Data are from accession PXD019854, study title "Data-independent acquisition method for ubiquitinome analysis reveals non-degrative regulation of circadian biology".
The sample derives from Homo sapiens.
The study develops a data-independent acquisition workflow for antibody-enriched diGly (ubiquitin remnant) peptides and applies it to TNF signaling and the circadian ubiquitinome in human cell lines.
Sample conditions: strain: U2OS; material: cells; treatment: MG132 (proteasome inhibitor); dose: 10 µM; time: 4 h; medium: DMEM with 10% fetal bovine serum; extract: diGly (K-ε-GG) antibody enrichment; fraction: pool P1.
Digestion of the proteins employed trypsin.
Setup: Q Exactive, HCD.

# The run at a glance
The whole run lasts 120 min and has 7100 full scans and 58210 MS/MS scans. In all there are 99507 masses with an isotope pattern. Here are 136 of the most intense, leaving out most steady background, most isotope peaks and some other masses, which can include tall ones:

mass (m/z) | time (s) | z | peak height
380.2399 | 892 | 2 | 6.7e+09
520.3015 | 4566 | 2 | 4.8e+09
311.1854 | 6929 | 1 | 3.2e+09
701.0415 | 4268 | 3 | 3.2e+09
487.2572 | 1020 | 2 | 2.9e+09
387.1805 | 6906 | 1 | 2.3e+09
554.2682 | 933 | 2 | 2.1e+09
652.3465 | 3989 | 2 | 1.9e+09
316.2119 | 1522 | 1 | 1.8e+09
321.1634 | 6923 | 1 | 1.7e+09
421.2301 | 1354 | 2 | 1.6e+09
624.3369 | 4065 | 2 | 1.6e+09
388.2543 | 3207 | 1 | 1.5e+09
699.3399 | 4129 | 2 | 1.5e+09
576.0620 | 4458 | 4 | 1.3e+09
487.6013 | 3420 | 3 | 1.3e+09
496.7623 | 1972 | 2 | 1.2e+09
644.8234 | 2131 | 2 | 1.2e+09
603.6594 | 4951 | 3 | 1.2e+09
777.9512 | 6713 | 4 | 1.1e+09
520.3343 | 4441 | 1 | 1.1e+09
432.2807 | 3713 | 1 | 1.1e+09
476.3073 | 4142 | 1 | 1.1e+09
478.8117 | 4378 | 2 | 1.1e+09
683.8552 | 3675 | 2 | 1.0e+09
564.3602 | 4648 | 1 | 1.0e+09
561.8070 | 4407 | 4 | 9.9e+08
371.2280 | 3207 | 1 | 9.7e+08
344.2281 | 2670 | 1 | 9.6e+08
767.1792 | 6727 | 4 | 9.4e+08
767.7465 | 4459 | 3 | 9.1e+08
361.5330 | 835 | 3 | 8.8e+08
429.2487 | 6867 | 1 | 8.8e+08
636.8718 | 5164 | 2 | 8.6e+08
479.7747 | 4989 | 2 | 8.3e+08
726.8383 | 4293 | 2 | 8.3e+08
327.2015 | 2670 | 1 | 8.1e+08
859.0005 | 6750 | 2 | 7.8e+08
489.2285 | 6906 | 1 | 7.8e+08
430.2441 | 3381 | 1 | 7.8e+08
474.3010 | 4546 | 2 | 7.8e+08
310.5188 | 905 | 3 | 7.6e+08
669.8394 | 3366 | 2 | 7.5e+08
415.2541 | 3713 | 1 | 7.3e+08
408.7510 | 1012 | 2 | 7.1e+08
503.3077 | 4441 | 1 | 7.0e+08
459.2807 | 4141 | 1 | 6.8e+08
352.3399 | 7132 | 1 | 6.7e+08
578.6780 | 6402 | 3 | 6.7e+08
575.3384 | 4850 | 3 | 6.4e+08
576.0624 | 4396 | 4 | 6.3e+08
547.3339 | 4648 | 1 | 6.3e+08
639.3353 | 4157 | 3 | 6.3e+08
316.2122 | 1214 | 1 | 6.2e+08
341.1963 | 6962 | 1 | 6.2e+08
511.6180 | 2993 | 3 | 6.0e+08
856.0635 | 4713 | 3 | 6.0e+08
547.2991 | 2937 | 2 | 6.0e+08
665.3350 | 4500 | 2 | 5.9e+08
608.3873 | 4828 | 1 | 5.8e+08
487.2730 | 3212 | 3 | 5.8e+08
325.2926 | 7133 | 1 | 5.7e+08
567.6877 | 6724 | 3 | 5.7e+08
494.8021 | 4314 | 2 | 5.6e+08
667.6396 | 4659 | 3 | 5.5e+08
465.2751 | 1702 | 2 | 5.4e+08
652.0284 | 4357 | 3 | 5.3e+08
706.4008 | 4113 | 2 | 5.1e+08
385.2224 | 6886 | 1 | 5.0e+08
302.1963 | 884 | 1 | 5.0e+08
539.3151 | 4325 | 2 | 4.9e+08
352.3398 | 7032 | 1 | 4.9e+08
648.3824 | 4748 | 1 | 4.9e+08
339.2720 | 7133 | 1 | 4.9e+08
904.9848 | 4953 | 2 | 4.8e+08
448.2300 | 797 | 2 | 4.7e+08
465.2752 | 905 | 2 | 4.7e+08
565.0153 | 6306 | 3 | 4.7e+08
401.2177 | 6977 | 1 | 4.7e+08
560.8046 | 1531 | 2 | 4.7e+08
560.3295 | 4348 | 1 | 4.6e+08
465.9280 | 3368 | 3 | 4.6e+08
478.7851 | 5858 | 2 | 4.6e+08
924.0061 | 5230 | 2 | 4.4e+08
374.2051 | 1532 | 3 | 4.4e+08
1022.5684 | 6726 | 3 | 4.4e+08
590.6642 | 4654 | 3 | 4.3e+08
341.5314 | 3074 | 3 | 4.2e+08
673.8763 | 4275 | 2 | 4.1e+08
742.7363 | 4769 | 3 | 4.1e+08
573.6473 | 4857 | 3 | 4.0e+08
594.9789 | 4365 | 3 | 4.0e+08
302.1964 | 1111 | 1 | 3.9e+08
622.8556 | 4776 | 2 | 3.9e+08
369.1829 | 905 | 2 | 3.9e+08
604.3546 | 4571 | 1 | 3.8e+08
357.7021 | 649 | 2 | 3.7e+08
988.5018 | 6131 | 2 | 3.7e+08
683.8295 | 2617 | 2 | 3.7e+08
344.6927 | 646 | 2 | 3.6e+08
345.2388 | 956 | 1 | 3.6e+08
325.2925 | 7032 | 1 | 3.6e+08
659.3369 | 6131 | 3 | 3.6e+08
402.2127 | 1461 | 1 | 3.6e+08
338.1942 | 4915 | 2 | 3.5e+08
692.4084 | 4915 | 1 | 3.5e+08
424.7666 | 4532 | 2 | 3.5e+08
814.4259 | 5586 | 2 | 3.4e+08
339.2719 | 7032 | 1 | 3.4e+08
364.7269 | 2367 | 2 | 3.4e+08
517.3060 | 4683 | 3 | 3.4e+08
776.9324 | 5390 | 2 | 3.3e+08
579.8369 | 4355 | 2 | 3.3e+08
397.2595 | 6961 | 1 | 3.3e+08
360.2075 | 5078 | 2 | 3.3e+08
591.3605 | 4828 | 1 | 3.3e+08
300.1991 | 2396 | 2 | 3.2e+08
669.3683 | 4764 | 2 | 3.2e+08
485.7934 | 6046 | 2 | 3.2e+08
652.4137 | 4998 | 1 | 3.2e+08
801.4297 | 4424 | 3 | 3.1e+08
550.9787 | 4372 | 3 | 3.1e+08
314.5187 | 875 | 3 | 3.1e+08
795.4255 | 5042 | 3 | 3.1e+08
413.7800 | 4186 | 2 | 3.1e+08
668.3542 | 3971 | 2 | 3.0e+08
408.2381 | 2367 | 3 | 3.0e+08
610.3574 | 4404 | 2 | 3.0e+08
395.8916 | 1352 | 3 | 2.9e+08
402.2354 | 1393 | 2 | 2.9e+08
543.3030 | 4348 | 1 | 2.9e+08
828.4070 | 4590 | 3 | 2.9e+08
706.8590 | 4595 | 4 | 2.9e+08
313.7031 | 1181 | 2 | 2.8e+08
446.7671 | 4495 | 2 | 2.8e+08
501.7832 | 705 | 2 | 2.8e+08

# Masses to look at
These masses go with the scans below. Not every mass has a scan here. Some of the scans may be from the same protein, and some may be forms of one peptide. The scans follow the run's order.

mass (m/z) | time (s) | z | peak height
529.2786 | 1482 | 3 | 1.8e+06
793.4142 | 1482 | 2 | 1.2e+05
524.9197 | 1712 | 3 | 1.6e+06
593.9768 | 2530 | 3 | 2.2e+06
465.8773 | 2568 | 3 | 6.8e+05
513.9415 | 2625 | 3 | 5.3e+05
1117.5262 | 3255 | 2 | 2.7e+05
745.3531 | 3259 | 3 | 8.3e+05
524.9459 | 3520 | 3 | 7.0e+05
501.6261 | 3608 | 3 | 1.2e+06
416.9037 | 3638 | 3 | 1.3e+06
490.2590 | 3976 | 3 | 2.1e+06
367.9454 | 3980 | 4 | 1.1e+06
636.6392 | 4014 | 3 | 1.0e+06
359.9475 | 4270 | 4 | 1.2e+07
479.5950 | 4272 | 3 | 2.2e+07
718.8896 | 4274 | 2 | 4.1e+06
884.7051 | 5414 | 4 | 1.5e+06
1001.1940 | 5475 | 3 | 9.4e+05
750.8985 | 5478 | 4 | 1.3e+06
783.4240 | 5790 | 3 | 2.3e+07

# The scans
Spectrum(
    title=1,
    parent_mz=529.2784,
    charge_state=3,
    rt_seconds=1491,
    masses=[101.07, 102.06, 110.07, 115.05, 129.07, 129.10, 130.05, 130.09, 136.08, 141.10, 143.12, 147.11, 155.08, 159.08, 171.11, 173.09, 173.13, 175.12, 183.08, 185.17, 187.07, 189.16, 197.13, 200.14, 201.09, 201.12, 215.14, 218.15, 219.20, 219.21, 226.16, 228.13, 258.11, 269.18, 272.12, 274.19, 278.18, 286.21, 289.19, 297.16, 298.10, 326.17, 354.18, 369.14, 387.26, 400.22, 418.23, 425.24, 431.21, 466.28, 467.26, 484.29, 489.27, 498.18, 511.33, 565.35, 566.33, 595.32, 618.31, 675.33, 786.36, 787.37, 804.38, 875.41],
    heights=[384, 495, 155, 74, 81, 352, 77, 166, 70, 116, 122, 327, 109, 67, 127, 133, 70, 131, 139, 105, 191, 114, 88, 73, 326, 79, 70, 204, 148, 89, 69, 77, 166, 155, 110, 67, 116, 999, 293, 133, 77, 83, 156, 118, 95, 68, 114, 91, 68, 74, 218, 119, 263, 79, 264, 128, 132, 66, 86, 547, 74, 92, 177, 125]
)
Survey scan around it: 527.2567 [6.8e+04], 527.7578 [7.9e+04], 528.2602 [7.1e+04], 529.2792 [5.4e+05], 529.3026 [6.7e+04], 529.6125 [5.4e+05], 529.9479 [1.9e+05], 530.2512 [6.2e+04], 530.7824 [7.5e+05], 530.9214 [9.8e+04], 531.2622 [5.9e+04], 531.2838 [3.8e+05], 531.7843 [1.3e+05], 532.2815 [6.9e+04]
Fragment ions:
675.33	y7
102.06	E immonium
101.07	a1
129.10	y1-H2O
147.11	y1
289.19	y3
489.27	y5
467.26	b3-NH3
218.15	y2
804.38	y8
130.09	y1-NH3
258.11	int AEG
354.18	b2-NH3
566.33	b4-NH3
565.35	b4-H2O
875.41	y9
484.29	b3
418.23	y4
272.12	int AEA
618.31	y6
201.12	y2-NH3
466.28	b3-H2O
786.36	y8-H2O
200.14	y2-H2O
400.22	y4-H2O
Proposed peptides:
#1 QK(gg)IVQAEGEAEAAK	99%
Source protein: Prohibitin-2 (PHB2, Q99623)

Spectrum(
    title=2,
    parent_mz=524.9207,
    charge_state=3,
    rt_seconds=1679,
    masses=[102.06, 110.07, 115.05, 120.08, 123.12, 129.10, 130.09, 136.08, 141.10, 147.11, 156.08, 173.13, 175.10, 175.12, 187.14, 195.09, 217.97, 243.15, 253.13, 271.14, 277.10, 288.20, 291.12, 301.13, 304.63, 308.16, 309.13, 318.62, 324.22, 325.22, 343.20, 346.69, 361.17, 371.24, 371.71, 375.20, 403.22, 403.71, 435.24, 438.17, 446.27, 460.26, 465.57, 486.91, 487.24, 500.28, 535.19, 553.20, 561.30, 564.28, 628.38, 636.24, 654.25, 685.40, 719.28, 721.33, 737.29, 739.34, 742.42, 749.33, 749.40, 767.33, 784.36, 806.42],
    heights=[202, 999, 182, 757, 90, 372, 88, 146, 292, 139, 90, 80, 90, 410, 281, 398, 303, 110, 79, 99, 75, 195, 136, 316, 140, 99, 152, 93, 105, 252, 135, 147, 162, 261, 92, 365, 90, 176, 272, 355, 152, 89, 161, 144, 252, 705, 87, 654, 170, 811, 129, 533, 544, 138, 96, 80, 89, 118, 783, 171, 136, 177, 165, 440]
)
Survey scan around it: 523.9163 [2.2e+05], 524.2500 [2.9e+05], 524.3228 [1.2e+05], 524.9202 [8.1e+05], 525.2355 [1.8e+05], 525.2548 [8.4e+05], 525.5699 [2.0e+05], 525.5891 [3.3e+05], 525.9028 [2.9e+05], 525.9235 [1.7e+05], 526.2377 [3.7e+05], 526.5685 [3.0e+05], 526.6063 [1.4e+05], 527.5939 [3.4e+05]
Fragment ions:
110.07	H immonium
564.28	y4
742.42	y5-CH4SO
500.28	y4-CH4SO
553.20	b5
654.25	b6
636.24	b6-H2O
806.42	y5
175.12	y1
195.09	b2
438.17	b4
435.24	y3
371.24	y3-CH4SO
102.06	E immonium
288.20	y2
767.33	b7
403.71	y5 2+
749.33	b7-H2O
309.13	b3
291.12	b3-H2O
739.34	a7
318.62	b6-H2O 2+
371.71	y5-CH4SO 2+
460.26	y6 2+
535.19	b5-H2O
277.10	b5 2+
Proposed peptides:
#1 HGNEDTIK(gg)EM(ox)LR	99%
Source protein: Pre-mRNA-splicing factor SYF1 (XAB2, Q9HCS7)

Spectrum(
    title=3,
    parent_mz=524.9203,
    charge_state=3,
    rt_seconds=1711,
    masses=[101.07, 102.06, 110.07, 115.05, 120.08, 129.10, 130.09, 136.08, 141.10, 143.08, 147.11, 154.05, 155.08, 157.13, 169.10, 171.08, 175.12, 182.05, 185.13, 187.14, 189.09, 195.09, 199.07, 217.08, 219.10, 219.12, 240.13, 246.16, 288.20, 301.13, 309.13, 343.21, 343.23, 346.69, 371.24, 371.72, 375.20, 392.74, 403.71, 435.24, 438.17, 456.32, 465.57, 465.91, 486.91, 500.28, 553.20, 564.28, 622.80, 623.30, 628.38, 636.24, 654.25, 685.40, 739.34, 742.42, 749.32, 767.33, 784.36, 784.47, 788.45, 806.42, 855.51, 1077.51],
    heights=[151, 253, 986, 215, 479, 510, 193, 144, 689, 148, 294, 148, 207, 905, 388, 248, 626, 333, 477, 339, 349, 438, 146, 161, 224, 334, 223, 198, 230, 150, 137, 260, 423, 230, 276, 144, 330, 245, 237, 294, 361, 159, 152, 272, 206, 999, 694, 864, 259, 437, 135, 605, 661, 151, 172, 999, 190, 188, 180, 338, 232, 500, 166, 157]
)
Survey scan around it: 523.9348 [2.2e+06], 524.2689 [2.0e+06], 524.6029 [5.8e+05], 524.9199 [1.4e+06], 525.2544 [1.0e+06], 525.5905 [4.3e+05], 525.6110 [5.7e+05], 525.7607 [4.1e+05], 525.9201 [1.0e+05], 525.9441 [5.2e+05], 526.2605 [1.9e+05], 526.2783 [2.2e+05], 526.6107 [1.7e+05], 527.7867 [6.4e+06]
The same precursor as scan 2. Recurring here: that scan's b6, b7, y1, y2, y3, y4, y5 and y5 2+.
Fragment ions:
742.42	y5-CH4SO
500.28	y4-CH4SO
110.07	H immonium
564.28	y4
553.20	b5
654.25	b6
175.12	y1
636.24	b6-H2O
806.42	y5
195.09	b2
438.17	b4
435.24	y3
371.24	y3-CH4SO
102.06	E immonium
403.71	y5 2+
288.20	y2
749.32	b7-H2O
767.33	b7
739.34	a7
855.51	y6-CH4SO
371.72	y5-CH4SO 2+
309.13	b3
Proposed peptides:
#1 HGNEDTIK(gg)EM(ox)LR	99%
Source protein: Pre-mRNA-splicing factor SYF1 (XAB2, Q9HCS7)

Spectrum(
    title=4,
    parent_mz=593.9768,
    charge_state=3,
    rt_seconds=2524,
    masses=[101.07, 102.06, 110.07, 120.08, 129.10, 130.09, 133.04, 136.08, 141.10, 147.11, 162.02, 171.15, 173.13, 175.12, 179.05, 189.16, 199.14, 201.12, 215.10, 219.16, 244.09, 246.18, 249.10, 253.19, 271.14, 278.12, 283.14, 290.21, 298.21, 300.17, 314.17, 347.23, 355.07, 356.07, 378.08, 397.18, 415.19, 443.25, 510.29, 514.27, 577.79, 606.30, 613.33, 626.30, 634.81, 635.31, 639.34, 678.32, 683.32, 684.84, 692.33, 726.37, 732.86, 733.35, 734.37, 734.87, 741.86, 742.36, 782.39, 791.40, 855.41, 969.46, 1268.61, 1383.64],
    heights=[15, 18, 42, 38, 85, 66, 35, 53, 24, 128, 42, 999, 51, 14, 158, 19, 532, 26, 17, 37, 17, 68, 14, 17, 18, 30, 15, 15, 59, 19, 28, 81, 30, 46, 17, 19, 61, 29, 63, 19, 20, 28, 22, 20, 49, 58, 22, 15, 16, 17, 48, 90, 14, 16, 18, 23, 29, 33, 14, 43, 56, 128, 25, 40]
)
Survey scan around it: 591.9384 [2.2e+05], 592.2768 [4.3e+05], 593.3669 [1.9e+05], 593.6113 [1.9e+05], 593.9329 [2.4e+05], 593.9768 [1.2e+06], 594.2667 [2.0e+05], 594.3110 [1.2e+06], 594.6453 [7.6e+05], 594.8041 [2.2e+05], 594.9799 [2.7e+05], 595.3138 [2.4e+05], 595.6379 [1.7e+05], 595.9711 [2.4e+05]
Fragment ions:
171.15	a2
199.14	b2
147.11	y1
969.46	y8
726.37	y6
129.10	y1-H2O
347.23	y3
246.18	y2
130.09	y1-NH3
510.29	y4
415.19	int DGK(gg)
298.21	b3
635.31	y10 2+ isotope
855.41	y7
136.08	Y immonium
173.13	int TV-CO
634.81	y10 2+
692.33	y11 2+
791.40	y13 2+
1383.64	y11
742.36	y12 2+ isotope
741.86	y12 2+
606.30	y9 2+
314.17	int VVD
201.12	int TV
1268.61	y10
639.34	y5
626.30	y10-NH3 2+
300.17	int GK(gg)
514.27	int VDGK(gg)
102.06	E immonium
244.09	int NE
215.10	int VD
733.35	y12-H2O 2+ isotope
683.32	y11-H2O 2+
732.86	y12-H2O 2+
782.39	y13-H2O 2+
Proposed peptides:
#1 VVVVDGK(gg)NESEYTVK	99%
Source protein: Disintegrin and metalloproteinase domain-containing protein 17 (ADAM17, P78536)

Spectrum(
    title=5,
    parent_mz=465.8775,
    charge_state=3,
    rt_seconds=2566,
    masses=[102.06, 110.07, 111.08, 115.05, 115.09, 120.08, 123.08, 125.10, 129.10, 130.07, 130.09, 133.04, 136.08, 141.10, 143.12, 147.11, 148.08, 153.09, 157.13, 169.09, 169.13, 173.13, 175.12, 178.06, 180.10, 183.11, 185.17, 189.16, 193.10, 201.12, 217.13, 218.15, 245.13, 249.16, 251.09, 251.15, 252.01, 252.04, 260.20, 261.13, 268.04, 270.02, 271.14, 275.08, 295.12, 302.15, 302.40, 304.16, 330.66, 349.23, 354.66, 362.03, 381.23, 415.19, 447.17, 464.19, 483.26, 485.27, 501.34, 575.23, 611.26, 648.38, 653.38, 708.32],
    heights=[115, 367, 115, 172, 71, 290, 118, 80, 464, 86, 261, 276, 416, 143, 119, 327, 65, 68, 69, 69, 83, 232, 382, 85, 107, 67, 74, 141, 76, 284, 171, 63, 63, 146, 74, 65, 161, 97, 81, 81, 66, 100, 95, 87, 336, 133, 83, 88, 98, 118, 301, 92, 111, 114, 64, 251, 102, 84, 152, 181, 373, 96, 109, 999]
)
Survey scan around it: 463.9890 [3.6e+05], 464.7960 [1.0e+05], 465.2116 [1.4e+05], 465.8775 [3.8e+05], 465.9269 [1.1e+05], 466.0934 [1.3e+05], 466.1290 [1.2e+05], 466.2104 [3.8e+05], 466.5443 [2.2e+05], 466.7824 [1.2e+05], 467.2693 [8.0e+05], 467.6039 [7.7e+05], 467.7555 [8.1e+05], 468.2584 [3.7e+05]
Fragment ions:
708.32	y5
175.12	y1
611.26	y4
354.66	y5 2+
120.08	F immonium
133.04	C(cam) immonium
464.19	y3
575.23	b4
102.06	E immonium
415.19	b3
304.16	y2
447.17	y3-NH3
Proposed peptides:
#1 DGK(gg)C(cam)IPFC(cam)ER	99%
Source protein: Disintegrin and metalloproteinase domain-containing protein 17 (ADAM17, P78536)

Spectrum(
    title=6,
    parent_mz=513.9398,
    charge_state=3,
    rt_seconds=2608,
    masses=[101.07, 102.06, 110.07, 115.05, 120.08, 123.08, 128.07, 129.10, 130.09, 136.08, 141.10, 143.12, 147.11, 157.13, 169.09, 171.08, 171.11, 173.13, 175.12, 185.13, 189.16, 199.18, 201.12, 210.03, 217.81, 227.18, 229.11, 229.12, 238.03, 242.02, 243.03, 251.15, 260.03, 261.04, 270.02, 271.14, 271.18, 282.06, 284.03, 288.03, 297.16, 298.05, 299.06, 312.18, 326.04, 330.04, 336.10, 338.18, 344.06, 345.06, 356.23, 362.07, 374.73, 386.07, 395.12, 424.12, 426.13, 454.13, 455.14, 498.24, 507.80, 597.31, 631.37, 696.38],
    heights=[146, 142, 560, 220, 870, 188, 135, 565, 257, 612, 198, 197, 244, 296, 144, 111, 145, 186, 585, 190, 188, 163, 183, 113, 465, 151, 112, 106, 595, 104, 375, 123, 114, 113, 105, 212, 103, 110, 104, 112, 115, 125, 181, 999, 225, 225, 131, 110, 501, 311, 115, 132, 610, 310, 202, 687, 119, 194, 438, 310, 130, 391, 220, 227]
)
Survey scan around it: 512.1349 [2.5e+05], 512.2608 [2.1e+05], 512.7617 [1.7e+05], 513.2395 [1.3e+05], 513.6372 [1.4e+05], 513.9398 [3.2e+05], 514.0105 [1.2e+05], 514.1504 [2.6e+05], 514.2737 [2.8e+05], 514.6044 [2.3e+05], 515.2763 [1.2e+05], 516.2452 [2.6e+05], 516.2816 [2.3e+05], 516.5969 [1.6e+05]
Fragment ions:
312.18	y2
175.12	y1
110.07	H immonium
597.31	y5
498.24	y4
696.38	y6
Proposed peptides:
#1 NTC(cam)K(gg)LLVVADHR	65%
Source protein: Disintegrin and metalloproteinase domain-containing protein 17 (ADAM17, P78536), if the peptide is right

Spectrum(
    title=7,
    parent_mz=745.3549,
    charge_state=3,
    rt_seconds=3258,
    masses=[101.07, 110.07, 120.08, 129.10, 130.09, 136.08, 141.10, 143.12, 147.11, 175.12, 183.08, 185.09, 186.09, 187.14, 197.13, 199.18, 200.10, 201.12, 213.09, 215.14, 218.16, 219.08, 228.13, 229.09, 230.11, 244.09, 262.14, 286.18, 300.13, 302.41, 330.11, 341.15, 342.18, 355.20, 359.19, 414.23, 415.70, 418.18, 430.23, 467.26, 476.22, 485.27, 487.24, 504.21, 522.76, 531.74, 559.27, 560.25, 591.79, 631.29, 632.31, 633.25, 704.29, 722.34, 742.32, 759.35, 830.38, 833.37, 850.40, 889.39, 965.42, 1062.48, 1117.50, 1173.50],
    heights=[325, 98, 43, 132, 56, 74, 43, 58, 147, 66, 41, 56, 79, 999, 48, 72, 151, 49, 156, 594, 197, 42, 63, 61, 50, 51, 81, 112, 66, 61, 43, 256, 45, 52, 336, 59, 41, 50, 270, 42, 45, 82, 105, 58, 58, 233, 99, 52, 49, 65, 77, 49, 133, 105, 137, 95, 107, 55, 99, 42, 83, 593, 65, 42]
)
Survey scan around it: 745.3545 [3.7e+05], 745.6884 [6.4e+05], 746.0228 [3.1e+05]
Fragment ions:
187.14	a2
215.14	b2
1062.48	y9
359.19	y3
101.07	Q immonium
430.23	y4
341.15	int QPD
531.74	y9 2+
213.09	int PD
200.10	int AQ
147.11	y1
704.29	int PDQYEA
129.10	y1-H2O
286.18	b3
722.34	y6
559.27	y5
850.40	y7
965.42	y8
485.27	b5
262.14	y2
186.09	int NA
632.31	b6
136.08	Y immonium
300.13	int NNA
631.29	y11 2+
228.13	int LN
229.09	int NN
414.23	b4
504.21	int PDQY
185.09	int PD-CO
130.09	y1-NH3
833.37	y7-NH3
244.09	int DQ
418.18	int AQAM(ox)
633.25	int PDQYE
197.13	b2-H2O
342.18	int LNN
219.08	int AM(ox)
1173.50	y10-NH3
467.26	b5-H2O
Proposed peptides:
#1 TLAQAM(ox)LNNAQPDQYEAPDK	99%
Source protein: Transportin-1 (TNPO1, Q92973)

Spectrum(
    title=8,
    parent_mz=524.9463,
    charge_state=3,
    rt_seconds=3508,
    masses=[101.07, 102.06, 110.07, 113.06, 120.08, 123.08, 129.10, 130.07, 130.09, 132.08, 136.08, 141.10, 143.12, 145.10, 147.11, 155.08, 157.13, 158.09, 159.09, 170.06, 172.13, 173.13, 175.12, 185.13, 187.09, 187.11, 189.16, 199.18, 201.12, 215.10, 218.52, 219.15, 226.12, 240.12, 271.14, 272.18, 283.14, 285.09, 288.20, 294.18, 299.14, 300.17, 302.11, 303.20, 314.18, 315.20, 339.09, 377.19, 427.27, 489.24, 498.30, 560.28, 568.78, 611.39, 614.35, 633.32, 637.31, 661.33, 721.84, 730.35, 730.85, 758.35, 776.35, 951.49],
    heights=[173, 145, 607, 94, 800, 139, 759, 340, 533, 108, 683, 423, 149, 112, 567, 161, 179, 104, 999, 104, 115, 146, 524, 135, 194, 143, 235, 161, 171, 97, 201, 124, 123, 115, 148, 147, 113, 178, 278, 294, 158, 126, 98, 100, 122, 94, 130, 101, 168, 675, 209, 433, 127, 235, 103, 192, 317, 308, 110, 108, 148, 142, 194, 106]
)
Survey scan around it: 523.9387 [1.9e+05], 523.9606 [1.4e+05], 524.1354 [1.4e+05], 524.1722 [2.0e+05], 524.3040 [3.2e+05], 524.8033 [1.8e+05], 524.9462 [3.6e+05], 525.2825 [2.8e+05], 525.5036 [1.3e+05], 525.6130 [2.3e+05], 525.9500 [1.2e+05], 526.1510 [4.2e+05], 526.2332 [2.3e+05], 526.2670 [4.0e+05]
Fragment ions:
159.09	W immonium
489.24	y4
175.12	y1
560.28	y5
661.33	y6
611.39	b5
498.30	b4
776.35	y7
101.07	Q immonium
427.27	b3
102.06	E immonium
758.35	y7-H2O
314.18	b2
158.09	y1-NH3
Proposed peptides:
#1 AK(gg)LAIWDTAGQER	90%
Source protein: Ras-related protein Rab-18 (RAB18, Q9NP72)

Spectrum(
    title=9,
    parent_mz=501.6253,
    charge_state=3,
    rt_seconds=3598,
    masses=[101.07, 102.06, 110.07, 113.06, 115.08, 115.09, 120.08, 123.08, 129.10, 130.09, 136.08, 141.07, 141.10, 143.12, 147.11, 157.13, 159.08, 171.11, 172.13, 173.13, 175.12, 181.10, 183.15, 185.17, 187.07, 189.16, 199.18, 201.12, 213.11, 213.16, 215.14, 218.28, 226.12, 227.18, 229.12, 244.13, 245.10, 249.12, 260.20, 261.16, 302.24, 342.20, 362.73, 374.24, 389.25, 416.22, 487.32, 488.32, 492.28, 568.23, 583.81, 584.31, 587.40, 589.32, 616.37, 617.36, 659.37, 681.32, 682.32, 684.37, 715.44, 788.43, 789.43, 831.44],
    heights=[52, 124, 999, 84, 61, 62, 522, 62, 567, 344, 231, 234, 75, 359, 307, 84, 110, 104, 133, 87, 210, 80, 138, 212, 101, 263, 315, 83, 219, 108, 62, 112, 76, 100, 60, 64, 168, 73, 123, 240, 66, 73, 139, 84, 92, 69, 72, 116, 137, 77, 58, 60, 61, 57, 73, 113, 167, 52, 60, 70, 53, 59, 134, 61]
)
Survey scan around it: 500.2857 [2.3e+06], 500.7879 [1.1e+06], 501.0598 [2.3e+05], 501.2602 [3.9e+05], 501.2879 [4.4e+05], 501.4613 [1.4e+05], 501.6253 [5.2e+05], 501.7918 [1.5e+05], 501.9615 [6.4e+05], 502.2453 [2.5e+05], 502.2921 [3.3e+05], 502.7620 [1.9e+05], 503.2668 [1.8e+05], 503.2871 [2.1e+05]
Fragment ions:
129.10	y1-H2O
130.09	y1-NH3
199.18	a2
147.11	y1
261.16	y2
102.06	E immonium
227.18	b2
374.24	y3
616.37	y5
487.32	y4
244.13	y2-NH3
788.43	b6
715.44	y6
Proposed peptides:
#1 LLK(gg)TAM(ox)VELINK	95%
Source protein: Conserved oligomeric Golgi complex subunit 2 (COG2, Q14746)

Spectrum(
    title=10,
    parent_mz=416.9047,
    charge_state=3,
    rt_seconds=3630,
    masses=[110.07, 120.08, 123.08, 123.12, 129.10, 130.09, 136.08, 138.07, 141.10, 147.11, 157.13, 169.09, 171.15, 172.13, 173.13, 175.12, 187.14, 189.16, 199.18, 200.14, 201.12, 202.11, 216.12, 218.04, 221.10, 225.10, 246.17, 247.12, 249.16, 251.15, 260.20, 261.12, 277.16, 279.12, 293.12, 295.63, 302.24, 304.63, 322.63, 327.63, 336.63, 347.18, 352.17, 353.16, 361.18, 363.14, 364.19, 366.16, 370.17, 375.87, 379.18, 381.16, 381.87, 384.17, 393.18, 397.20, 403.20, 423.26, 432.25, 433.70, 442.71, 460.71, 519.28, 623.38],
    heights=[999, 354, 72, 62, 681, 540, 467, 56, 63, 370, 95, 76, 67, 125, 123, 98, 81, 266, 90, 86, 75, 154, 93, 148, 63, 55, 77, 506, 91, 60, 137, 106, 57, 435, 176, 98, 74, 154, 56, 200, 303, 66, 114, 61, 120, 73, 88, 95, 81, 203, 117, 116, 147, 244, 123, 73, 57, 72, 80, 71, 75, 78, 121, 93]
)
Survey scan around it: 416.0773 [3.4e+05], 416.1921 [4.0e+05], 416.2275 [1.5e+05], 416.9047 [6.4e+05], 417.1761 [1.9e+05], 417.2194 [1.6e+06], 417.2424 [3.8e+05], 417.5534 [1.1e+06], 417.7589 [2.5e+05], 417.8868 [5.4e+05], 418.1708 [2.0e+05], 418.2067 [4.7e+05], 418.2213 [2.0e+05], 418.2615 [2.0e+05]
Fragment ions: no ion series assigned
Proposed peptides: unassigned

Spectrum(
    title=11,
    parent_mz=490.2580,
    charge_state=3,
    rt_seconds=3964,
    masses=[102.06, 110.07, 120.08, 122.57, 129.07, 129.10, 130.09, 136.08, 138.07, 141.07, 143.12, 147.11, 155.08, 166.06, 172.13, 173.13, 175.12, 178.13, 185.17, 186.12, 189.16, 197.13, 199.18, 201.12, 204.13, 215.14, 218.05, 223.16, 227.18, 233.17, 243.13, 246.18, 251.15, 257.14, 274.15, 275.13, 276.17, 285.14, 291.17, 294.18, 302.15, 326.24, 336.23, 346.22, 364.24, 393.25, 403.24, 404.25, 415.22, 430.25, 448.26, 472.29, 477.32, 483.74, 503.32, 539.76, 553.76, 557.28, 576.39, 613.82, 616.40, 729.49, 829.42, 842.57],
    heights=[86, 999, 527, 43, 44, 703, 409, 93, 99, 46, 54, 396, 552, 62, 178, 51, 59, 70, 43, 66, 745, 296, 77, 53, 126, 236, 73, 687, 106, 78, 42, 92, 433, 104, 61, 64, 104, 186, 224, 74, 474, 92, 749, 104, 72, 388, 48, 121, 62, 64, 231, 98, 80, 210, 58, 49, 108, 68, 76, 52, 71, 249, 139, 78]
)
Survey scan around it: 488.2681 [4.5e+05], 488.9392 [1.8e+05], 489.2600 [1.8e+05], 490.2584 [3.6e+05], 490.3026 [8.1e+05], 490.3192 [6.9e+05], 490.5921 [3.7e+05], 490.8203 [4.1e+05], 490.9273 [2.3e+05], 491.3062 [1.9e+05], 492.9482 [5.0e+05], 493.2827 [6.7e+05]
Fragment ions:
110.07	H immonium
129.10	y1-H2O
120.08	F immonium
130.09	y1-NH3
147.11	y1
215.14	a2
483.74	y7 2+
829.42	y6
553.76	b8-H2O 2+
246.18	y2
102.06	a1
557.28	y8 2+
415.22	y6 2+
613.82	y9 2+
173.13	y3 2+
243.13	b2
Proposed peptides:
#1 ELLFHHEW(diox)VVK	85%
Source protein: Transportin-1 (TNPO1, Q92973)

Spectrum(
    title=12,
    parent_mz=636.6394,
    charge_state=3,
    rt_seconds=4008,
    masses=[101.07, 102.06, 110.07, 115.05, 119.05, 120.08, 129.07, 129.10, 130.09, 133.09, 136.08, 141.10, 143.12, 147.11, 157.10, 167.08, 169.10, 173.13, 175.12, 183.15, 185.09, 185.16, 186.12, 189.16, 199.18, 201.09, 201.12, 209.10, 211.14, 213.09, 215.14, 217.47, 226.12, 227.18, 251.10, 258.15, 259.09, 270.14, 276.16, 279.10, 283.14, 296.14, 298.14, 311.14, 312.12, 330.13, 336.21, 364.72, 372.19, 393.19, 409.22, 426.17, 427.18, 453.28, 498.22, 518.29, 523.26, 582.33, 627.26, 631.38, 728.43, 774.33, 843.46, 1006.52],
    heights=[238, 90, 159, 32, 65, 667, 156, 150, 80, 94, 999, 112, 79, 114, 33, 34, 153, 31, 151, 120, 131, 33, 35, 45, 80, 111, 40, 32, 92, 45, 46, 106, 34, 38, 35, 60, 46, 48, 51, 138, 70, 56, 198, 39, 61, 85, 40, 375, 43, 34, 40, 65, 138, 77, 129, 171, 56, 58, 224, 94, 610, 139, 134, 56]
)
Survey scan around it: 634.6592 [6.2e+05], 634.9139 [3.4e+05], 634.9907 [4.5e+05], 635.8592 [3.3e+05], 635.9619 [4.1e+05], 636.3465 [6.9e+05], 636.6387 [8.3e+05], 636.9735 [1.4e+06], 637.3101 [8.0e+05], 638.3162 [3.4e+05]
Fragment ions:
136.08	Y immonium
120.08	F immonium
728.43	y5
364.72	y5 2+
101.07	a2
627.26	int PAEEAE
298.14	int PAE
518.29	y3
129.07	b2
169.10	int AP
129.10	y1-H2O
427.18	int PAEE
279.10	int YD
843.46	y6
185.09	int DP-CO
498.22	int PAEEA
183.15	int PL-CO
147.11	y1
141.10	int AP-CO
201.09	int AE
631.38	y4
211.14	int PL
102.06	E immonium
330.13	int AEE
130.09	y1-NH3
453.28	int PLK(gg)
283.14	int FY-CO
426.17	int FYD
312.12	int AEE-H2O
258.15	y2-H2O
582.33	int PLK(gg)E
1006.52	y7
276.16	y2
259.09	int EE
213.09	int DP
372.19	int K(gg)E
311.14	int FY
251.10	int YD-CO
226.12	b3
Proposed peptides:
#1 GAPAEEAEFYDPLK(gg)EK	99%
Source protein: Kelch-like protein 23 (KLHL23, Q8NBE8)

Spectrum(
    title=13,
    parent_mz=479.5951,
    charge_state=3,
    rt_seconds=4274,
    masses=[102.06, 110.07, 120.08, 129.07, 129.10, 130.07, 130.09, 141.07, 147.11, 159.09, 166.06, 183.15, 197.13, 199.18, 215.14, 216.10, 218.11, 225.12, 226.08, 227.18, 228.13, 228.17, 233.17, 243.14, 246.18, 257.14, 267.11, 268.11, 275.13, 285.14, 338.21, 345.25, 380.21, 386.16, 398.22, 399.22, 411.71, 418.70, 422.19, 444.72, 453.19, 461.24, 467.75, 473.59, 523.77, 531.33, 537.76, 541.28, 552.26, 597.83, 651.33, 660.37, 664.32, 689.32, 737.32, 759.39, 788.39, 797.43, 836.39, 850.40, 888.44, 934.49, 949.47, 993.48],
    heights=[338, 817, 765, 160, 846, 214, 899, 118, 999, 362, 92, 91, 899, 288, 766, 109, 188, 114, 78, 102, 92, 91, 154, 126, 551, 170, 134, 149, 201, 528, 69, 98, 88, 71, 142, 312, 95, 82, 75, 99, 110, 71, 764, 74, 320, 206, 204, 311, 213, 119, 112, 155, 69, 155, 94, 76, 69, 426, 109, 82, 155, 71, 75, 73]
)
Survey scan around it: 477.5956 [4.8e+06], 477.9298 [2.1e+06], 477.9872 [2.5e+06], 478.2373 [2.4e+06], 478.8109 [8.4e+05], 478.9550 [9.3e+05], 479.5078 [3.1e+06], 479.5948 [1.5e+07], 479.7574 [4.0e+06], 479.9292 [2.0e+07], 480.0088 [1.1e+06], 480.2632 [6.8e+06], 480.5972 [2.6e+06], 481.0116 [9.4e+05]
Against scan 11, the neutral mass is about 31.99 Da lighter. Shared peaks include scan 11's b2, y1 and y2. Moved by the same mass, divided by the ion's charge: that scan's y6 to 797.43, y6 2+ to 399.22, y7 2+ to 467.75, y8 2+ to 541.28, y9 2+ to 597.83.
Fragment ions:
147.11	y1
130.09	y1-NH3
129.10	y1-H2O
110.07	H immonium
215.14	a2
120.08	F immonium
467.75	y7 2+
246.18	y2
285.14	int FH
797.43	y6
159.09	W immonium
102.06	a1
399.22	y6 2+
541.28	y8 2+
199.18	int LL-CO
552.26	int HEWV
531.33	y4
537.76	b8-H2O 2+
275.13	int HH
257.14	int FH-CO
888.44	b7-H2O
660.37	y5
398.22	int LFH
267.11	int HE
243.14	b2
597.83	y9 2+
225.12	b2-H2O
453.19	int HEW
227.18	int LL
444.72	b7-H2O 2+
345.25	y3
228.17	y2-H2O
759.39	b6-H2O
422.19	int FHH
473.59	precursor-H2O 3+
934.49	y7
338.21	b3-H2O
Proposed peptides:
#1 ELLFHHEWVVK	99%
Source protein: Transportin-1 (TNPO1, Q92973)

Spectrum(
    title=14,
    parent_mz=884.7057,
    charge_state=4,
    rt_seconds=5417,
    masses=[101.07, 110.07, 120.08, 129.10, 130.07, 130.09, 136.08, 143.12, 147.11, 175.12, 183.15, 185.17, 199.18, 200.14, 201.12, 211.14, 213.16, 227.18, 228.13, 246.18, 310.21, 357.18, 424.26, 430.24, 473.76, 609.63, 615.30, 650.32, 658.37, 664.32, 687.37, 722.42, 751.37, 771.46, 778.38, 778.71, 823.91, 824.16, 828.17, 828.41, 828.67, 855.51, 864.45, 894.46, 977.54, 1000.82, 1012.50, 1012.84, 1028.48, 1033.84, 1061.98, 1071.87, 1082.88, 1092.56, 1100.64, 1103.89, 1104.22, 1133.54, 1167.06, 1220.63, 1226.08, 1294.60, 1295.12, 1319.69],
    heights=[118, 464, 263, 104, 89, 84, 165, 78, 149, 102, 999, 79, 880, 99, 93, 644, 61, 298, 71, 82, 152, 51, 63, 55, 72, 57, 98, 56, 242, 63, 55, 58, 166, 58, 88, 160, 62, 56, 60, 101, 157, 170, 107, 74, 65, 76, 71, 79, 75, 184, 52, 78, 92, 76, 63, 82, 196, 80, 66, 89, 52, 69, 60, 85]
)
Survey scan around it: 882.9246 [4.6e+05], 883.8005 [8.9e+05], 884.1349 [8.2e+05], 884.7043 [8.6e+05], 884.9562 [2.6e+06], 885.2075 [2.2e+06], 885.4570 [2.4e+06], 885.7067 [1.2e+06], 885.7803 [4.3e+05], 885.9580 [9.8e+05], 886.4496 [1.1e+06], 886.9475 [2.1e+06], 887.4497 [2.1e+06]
Fragment ions:
199.18	a2
110.07	H immonium
227.18	b2
120.08	F immonium
1104.22	y29 3+ isotope
1033.84	y27 3+
751.37	y6
828.67	y29 4+ 2nd isotope
310.21	int PIV
147.11	y1
101.07	Q immonium
864.45	y7
129.10	y1-H2O
828.41	y29 4+ isotope
1220.63	y10
1319.69	y11
130.09	y1-NH3
246.18	y2
1103.89	y29 3+
1000.82	y26 3+
1092.56	y9
894.46	y15 2+
1294.60	y22 2+
977.54	y8
424.26	int PIVN
828.17	y29 4+
650.32	y5
687.37	y6-CH4SO
1226.08	y21 2+
357.18	int QDL
Proposed peptides:
#1 IIPIVNGQIHSVC(cam)SETPSHFVQDLLTM(ox)EQVK	99%
Source protein: Peroxisomal biogenesis factor 3 (PEX3, P56589)

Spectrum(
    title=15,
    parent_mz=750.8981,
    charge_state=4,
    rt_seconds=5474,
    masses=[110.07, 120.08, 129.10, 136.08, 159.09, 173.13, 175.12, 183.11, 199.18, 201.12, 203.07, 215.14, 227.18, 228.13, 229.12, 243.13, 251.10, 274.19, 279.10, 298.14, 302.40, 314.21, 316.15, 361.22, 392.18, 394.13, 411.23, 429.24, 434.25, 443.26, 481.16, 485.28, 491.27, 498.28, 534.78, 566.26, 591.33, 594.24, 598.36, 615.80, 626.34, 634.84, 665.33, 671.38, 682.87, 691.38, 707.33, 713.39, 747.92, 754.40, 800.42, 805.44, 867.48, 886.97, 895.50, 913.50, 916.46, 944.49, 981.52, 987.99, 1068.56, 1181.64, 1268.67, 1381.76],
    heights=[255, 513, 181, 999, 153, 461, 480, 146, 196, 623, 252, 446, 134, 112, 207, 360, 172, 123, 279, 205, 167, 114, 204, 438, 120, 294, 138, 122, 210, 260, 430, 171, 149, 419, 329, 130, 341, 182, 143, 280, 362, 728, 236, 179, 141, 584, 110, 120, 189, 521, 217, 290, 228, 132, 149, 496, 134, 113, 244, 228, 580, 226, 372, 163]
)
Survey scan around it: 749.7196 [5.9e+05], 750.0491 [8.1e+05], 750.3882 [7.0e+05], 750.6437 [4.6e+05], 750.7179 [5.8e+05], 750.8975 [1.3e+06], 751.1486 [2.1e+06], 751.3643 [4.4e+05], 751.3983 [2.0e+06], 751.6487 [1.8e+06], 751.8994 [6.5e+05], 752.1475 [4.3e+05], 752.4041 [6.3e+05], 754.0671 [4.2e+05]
Fragment ions:
136.08	Y immonium
634.84	y11 2+
201.12	int SL
691.38	y12 2+
1068.56	y9
754.40	y6
913.50	b7
175.12	y1
173.13	int SL-CO
215.14	a2
361.22	y3
481.16	int SDYD
498.28	y4
1268.67	y11
626.34	y5
243.13	b2
591.33	y10 2+
534.78	y9 2+
394.13	int DYD
805.44	y14 2+
279.10	int DY
110.07	H immonium
203.07	int DS
981.52	y8
867.48	y7
987.99	y17 2+
1181.64	y10
800.42	b6
434.25	y7 2+
229.12	int LD
298.14	int LDS-H2O
316.15	int LDS
199.18	int LL-CO
747.92	y13 2+
251.10	int DY-CO
485.28	b3
1381.76	y12
895.50	b7-H2O
491.27	y8 2+
183.11	int SL-H2O
598.36	b4
682.87	y12-NH3 2+
227.18	int LL
886.97	y15 2+
274.19	y2
429.24	int LDSL
392.18	int YDI
713.39	b5
314.21	int SLL
944.49	y16 2+
228.13	int NI
Proposed peptides:
#1 LEK(gg)LDSLLSDYDILSLSNIQQHSVR	99%
Source protein: Disintegrin and metalloproteinase domain-containing protein 17 (ADAM17, P78536)

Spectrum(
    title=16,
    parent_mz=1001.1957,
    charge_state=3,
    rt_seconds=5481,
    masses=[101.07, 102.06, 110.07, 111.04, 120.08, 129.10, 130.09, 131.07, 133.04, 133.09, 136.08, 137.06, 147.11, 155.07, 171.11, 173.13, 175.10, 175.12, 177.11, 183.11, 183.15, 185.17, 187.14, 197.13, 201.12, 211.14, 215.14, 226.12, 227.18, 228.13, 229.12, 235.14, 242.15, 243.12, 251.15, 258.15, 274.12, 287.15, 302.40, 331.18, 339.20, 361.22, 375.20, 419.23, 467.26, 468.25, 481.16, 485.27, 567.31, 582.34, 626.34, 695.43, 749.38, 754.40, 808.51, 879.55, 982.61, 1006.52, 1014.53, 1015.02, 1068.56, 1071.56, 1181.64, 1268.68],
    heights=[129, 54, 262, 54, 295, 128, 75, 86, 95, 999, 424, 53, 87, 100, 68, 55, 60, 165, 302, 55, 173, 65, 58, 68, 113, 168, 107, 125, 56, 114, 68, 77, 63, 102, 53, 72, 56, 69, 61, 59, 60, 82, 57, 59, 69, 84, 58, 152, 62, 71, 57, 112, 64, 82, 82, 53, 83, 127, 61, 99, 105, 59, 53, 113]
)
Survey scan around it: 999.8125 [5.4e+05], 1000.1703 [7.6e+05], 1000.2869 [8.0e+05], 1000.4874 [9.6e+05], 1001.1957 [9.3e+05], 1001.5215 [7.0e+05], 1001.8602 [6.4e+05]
Fragment ions:
136.08	Y immonium
110.07	H immonium
175.12	y1
485.27	b3
101.07	Q immonium
1268.68	y11
215.14	a2
1068.56	y9
468.25	b3-NH3
361.22	y3
754.40	y6
467.26	b3-H2O
481.16	int SDYD
626.34	y5
102.06	E immonium
1181.64	y10
Proposed peptides:
#1 LEK(gg)LDSLLSDYDILSLSNIQQHSVR isolated at M+1	90%
Source protein: Disintegrin and metalloproteinase domain-containing protein 17 (ADAM17, P78536)

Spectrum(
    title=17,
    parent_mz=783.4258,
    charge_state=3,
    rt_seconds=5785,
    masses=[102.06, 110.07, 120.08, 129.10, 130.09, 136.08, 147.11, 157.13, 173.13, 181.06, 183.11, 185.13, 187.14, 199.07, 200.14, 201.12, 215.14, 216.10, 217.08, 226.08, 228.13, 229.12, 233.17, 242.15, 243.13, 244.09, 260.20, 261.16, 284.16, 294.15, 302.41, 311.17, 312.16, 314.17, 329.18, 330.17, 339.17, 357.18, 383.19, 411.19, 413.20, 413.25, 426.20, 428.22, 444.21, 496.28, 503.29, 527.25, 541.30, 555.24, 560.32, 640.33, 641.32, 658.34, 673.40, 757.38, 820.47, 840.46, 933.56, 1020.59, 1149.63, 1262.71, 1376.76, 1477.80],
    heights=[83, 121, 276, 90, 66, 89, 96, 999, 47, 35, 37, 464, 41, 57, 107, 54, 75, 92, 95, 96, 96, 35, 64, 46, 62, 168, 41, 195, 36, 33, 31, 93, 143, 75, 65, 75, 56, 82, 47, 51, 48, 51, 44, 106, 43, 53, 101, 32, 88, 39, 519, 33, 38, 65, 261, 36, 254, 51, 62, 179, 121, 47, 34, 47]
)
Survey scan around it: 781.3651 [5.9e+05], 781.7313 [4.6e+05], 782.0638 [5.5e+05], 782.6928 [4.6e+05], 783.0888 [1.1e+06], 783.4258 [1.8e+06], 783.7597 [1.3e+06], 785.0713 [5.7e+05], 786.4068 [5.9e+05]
Fragment ions: no ion series assigned
Proposed peptides: not identified

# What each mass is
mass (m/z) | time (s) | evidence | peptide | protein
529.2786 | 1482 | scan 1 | QK(gg)IVQAEGEAEAAK | PHB2
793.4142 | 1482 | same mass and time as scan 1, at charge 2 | QK(gg)IVQAEGEAEAAK | PHB2
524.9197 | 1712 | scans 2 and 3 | HGNEDTIK(gg)EM(ox)LR | XAB2
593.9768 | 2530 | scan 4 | VVVVDGK(gg)NESEYTVK | ADAM17
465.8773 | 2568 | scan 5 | DGK(gg)C(cam)IPFC(cam)ER | ADAM17
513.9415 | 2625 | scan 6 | NTC(cam)K(gg)LLVVADHR (uncertain) | ADAM17, if the peptide is right
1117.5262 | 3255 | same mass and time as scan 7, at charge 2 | TLAQAM(ox)LNNAQPDQYEAPDK | TNPO1
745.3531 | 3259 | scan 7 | TLAQAM(ox)LNNAQPDQYEAPDK | TNPO1
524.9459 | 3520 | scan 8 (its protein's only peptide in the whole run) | AK(gg)LAIWDTAGQER | RAB18 (rests on one peptide)
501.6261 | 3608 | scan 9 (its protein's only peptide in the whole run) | LLK(gg)TAM(ox)VELINK | COG2 (rests on one peptide)
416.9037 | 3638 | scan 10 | unlabelled | -
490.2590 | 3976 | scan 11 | ELLFHHEW(diox)VVK | TNPO1
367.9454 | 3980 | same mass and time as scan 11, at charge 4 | ELLFHHEW(diox)VVK | TNPO1
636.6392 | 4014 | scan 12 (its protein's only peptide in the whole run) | GAPAEEAEFYDPLK(gg)EK | KLHL23 (rests on one peptide)
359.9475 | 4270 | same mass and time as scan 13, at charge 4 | ELLFHHEWVVK | TNPO1
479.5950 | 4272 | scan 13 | ELLFHHEWVVK | TNPO1
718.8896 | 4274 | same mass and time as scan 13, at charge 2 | ELLFHHEWVVK | TNPO1
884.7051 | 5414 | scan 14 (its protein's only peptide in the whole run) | IIPIVNGQIHSVC(cam)SETPSHFVQDLLTM(ox)EQVK | PEX3 (rests on one peptide)
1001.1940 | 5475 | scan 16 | LEK(gg)LDSLLSDYDILSLSNIQQHSVR isolated at M+1 | ADAM17
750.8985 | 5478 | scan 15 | LEK(gg)LDSLLSDYDILSLSNIQQHSVR | ADAM17
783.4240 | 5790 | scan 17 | unlabelled | -

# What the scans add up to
- Scans 4, 5, 15 and 16: 3 peptides of Disintegrin and metalloproteinase domain-containing protein 17 (ADAM17, P78536). These scans cover residues 32-56, 96-110 and 575-584 of its 824 residues. Scan 6 may belong here too.
- Scans 7, 11 and 13: 2 peptides of Transportin-1 (TNPO1, Q92973). These scans cover residues 412-422 and 627-646 of its 898 residues.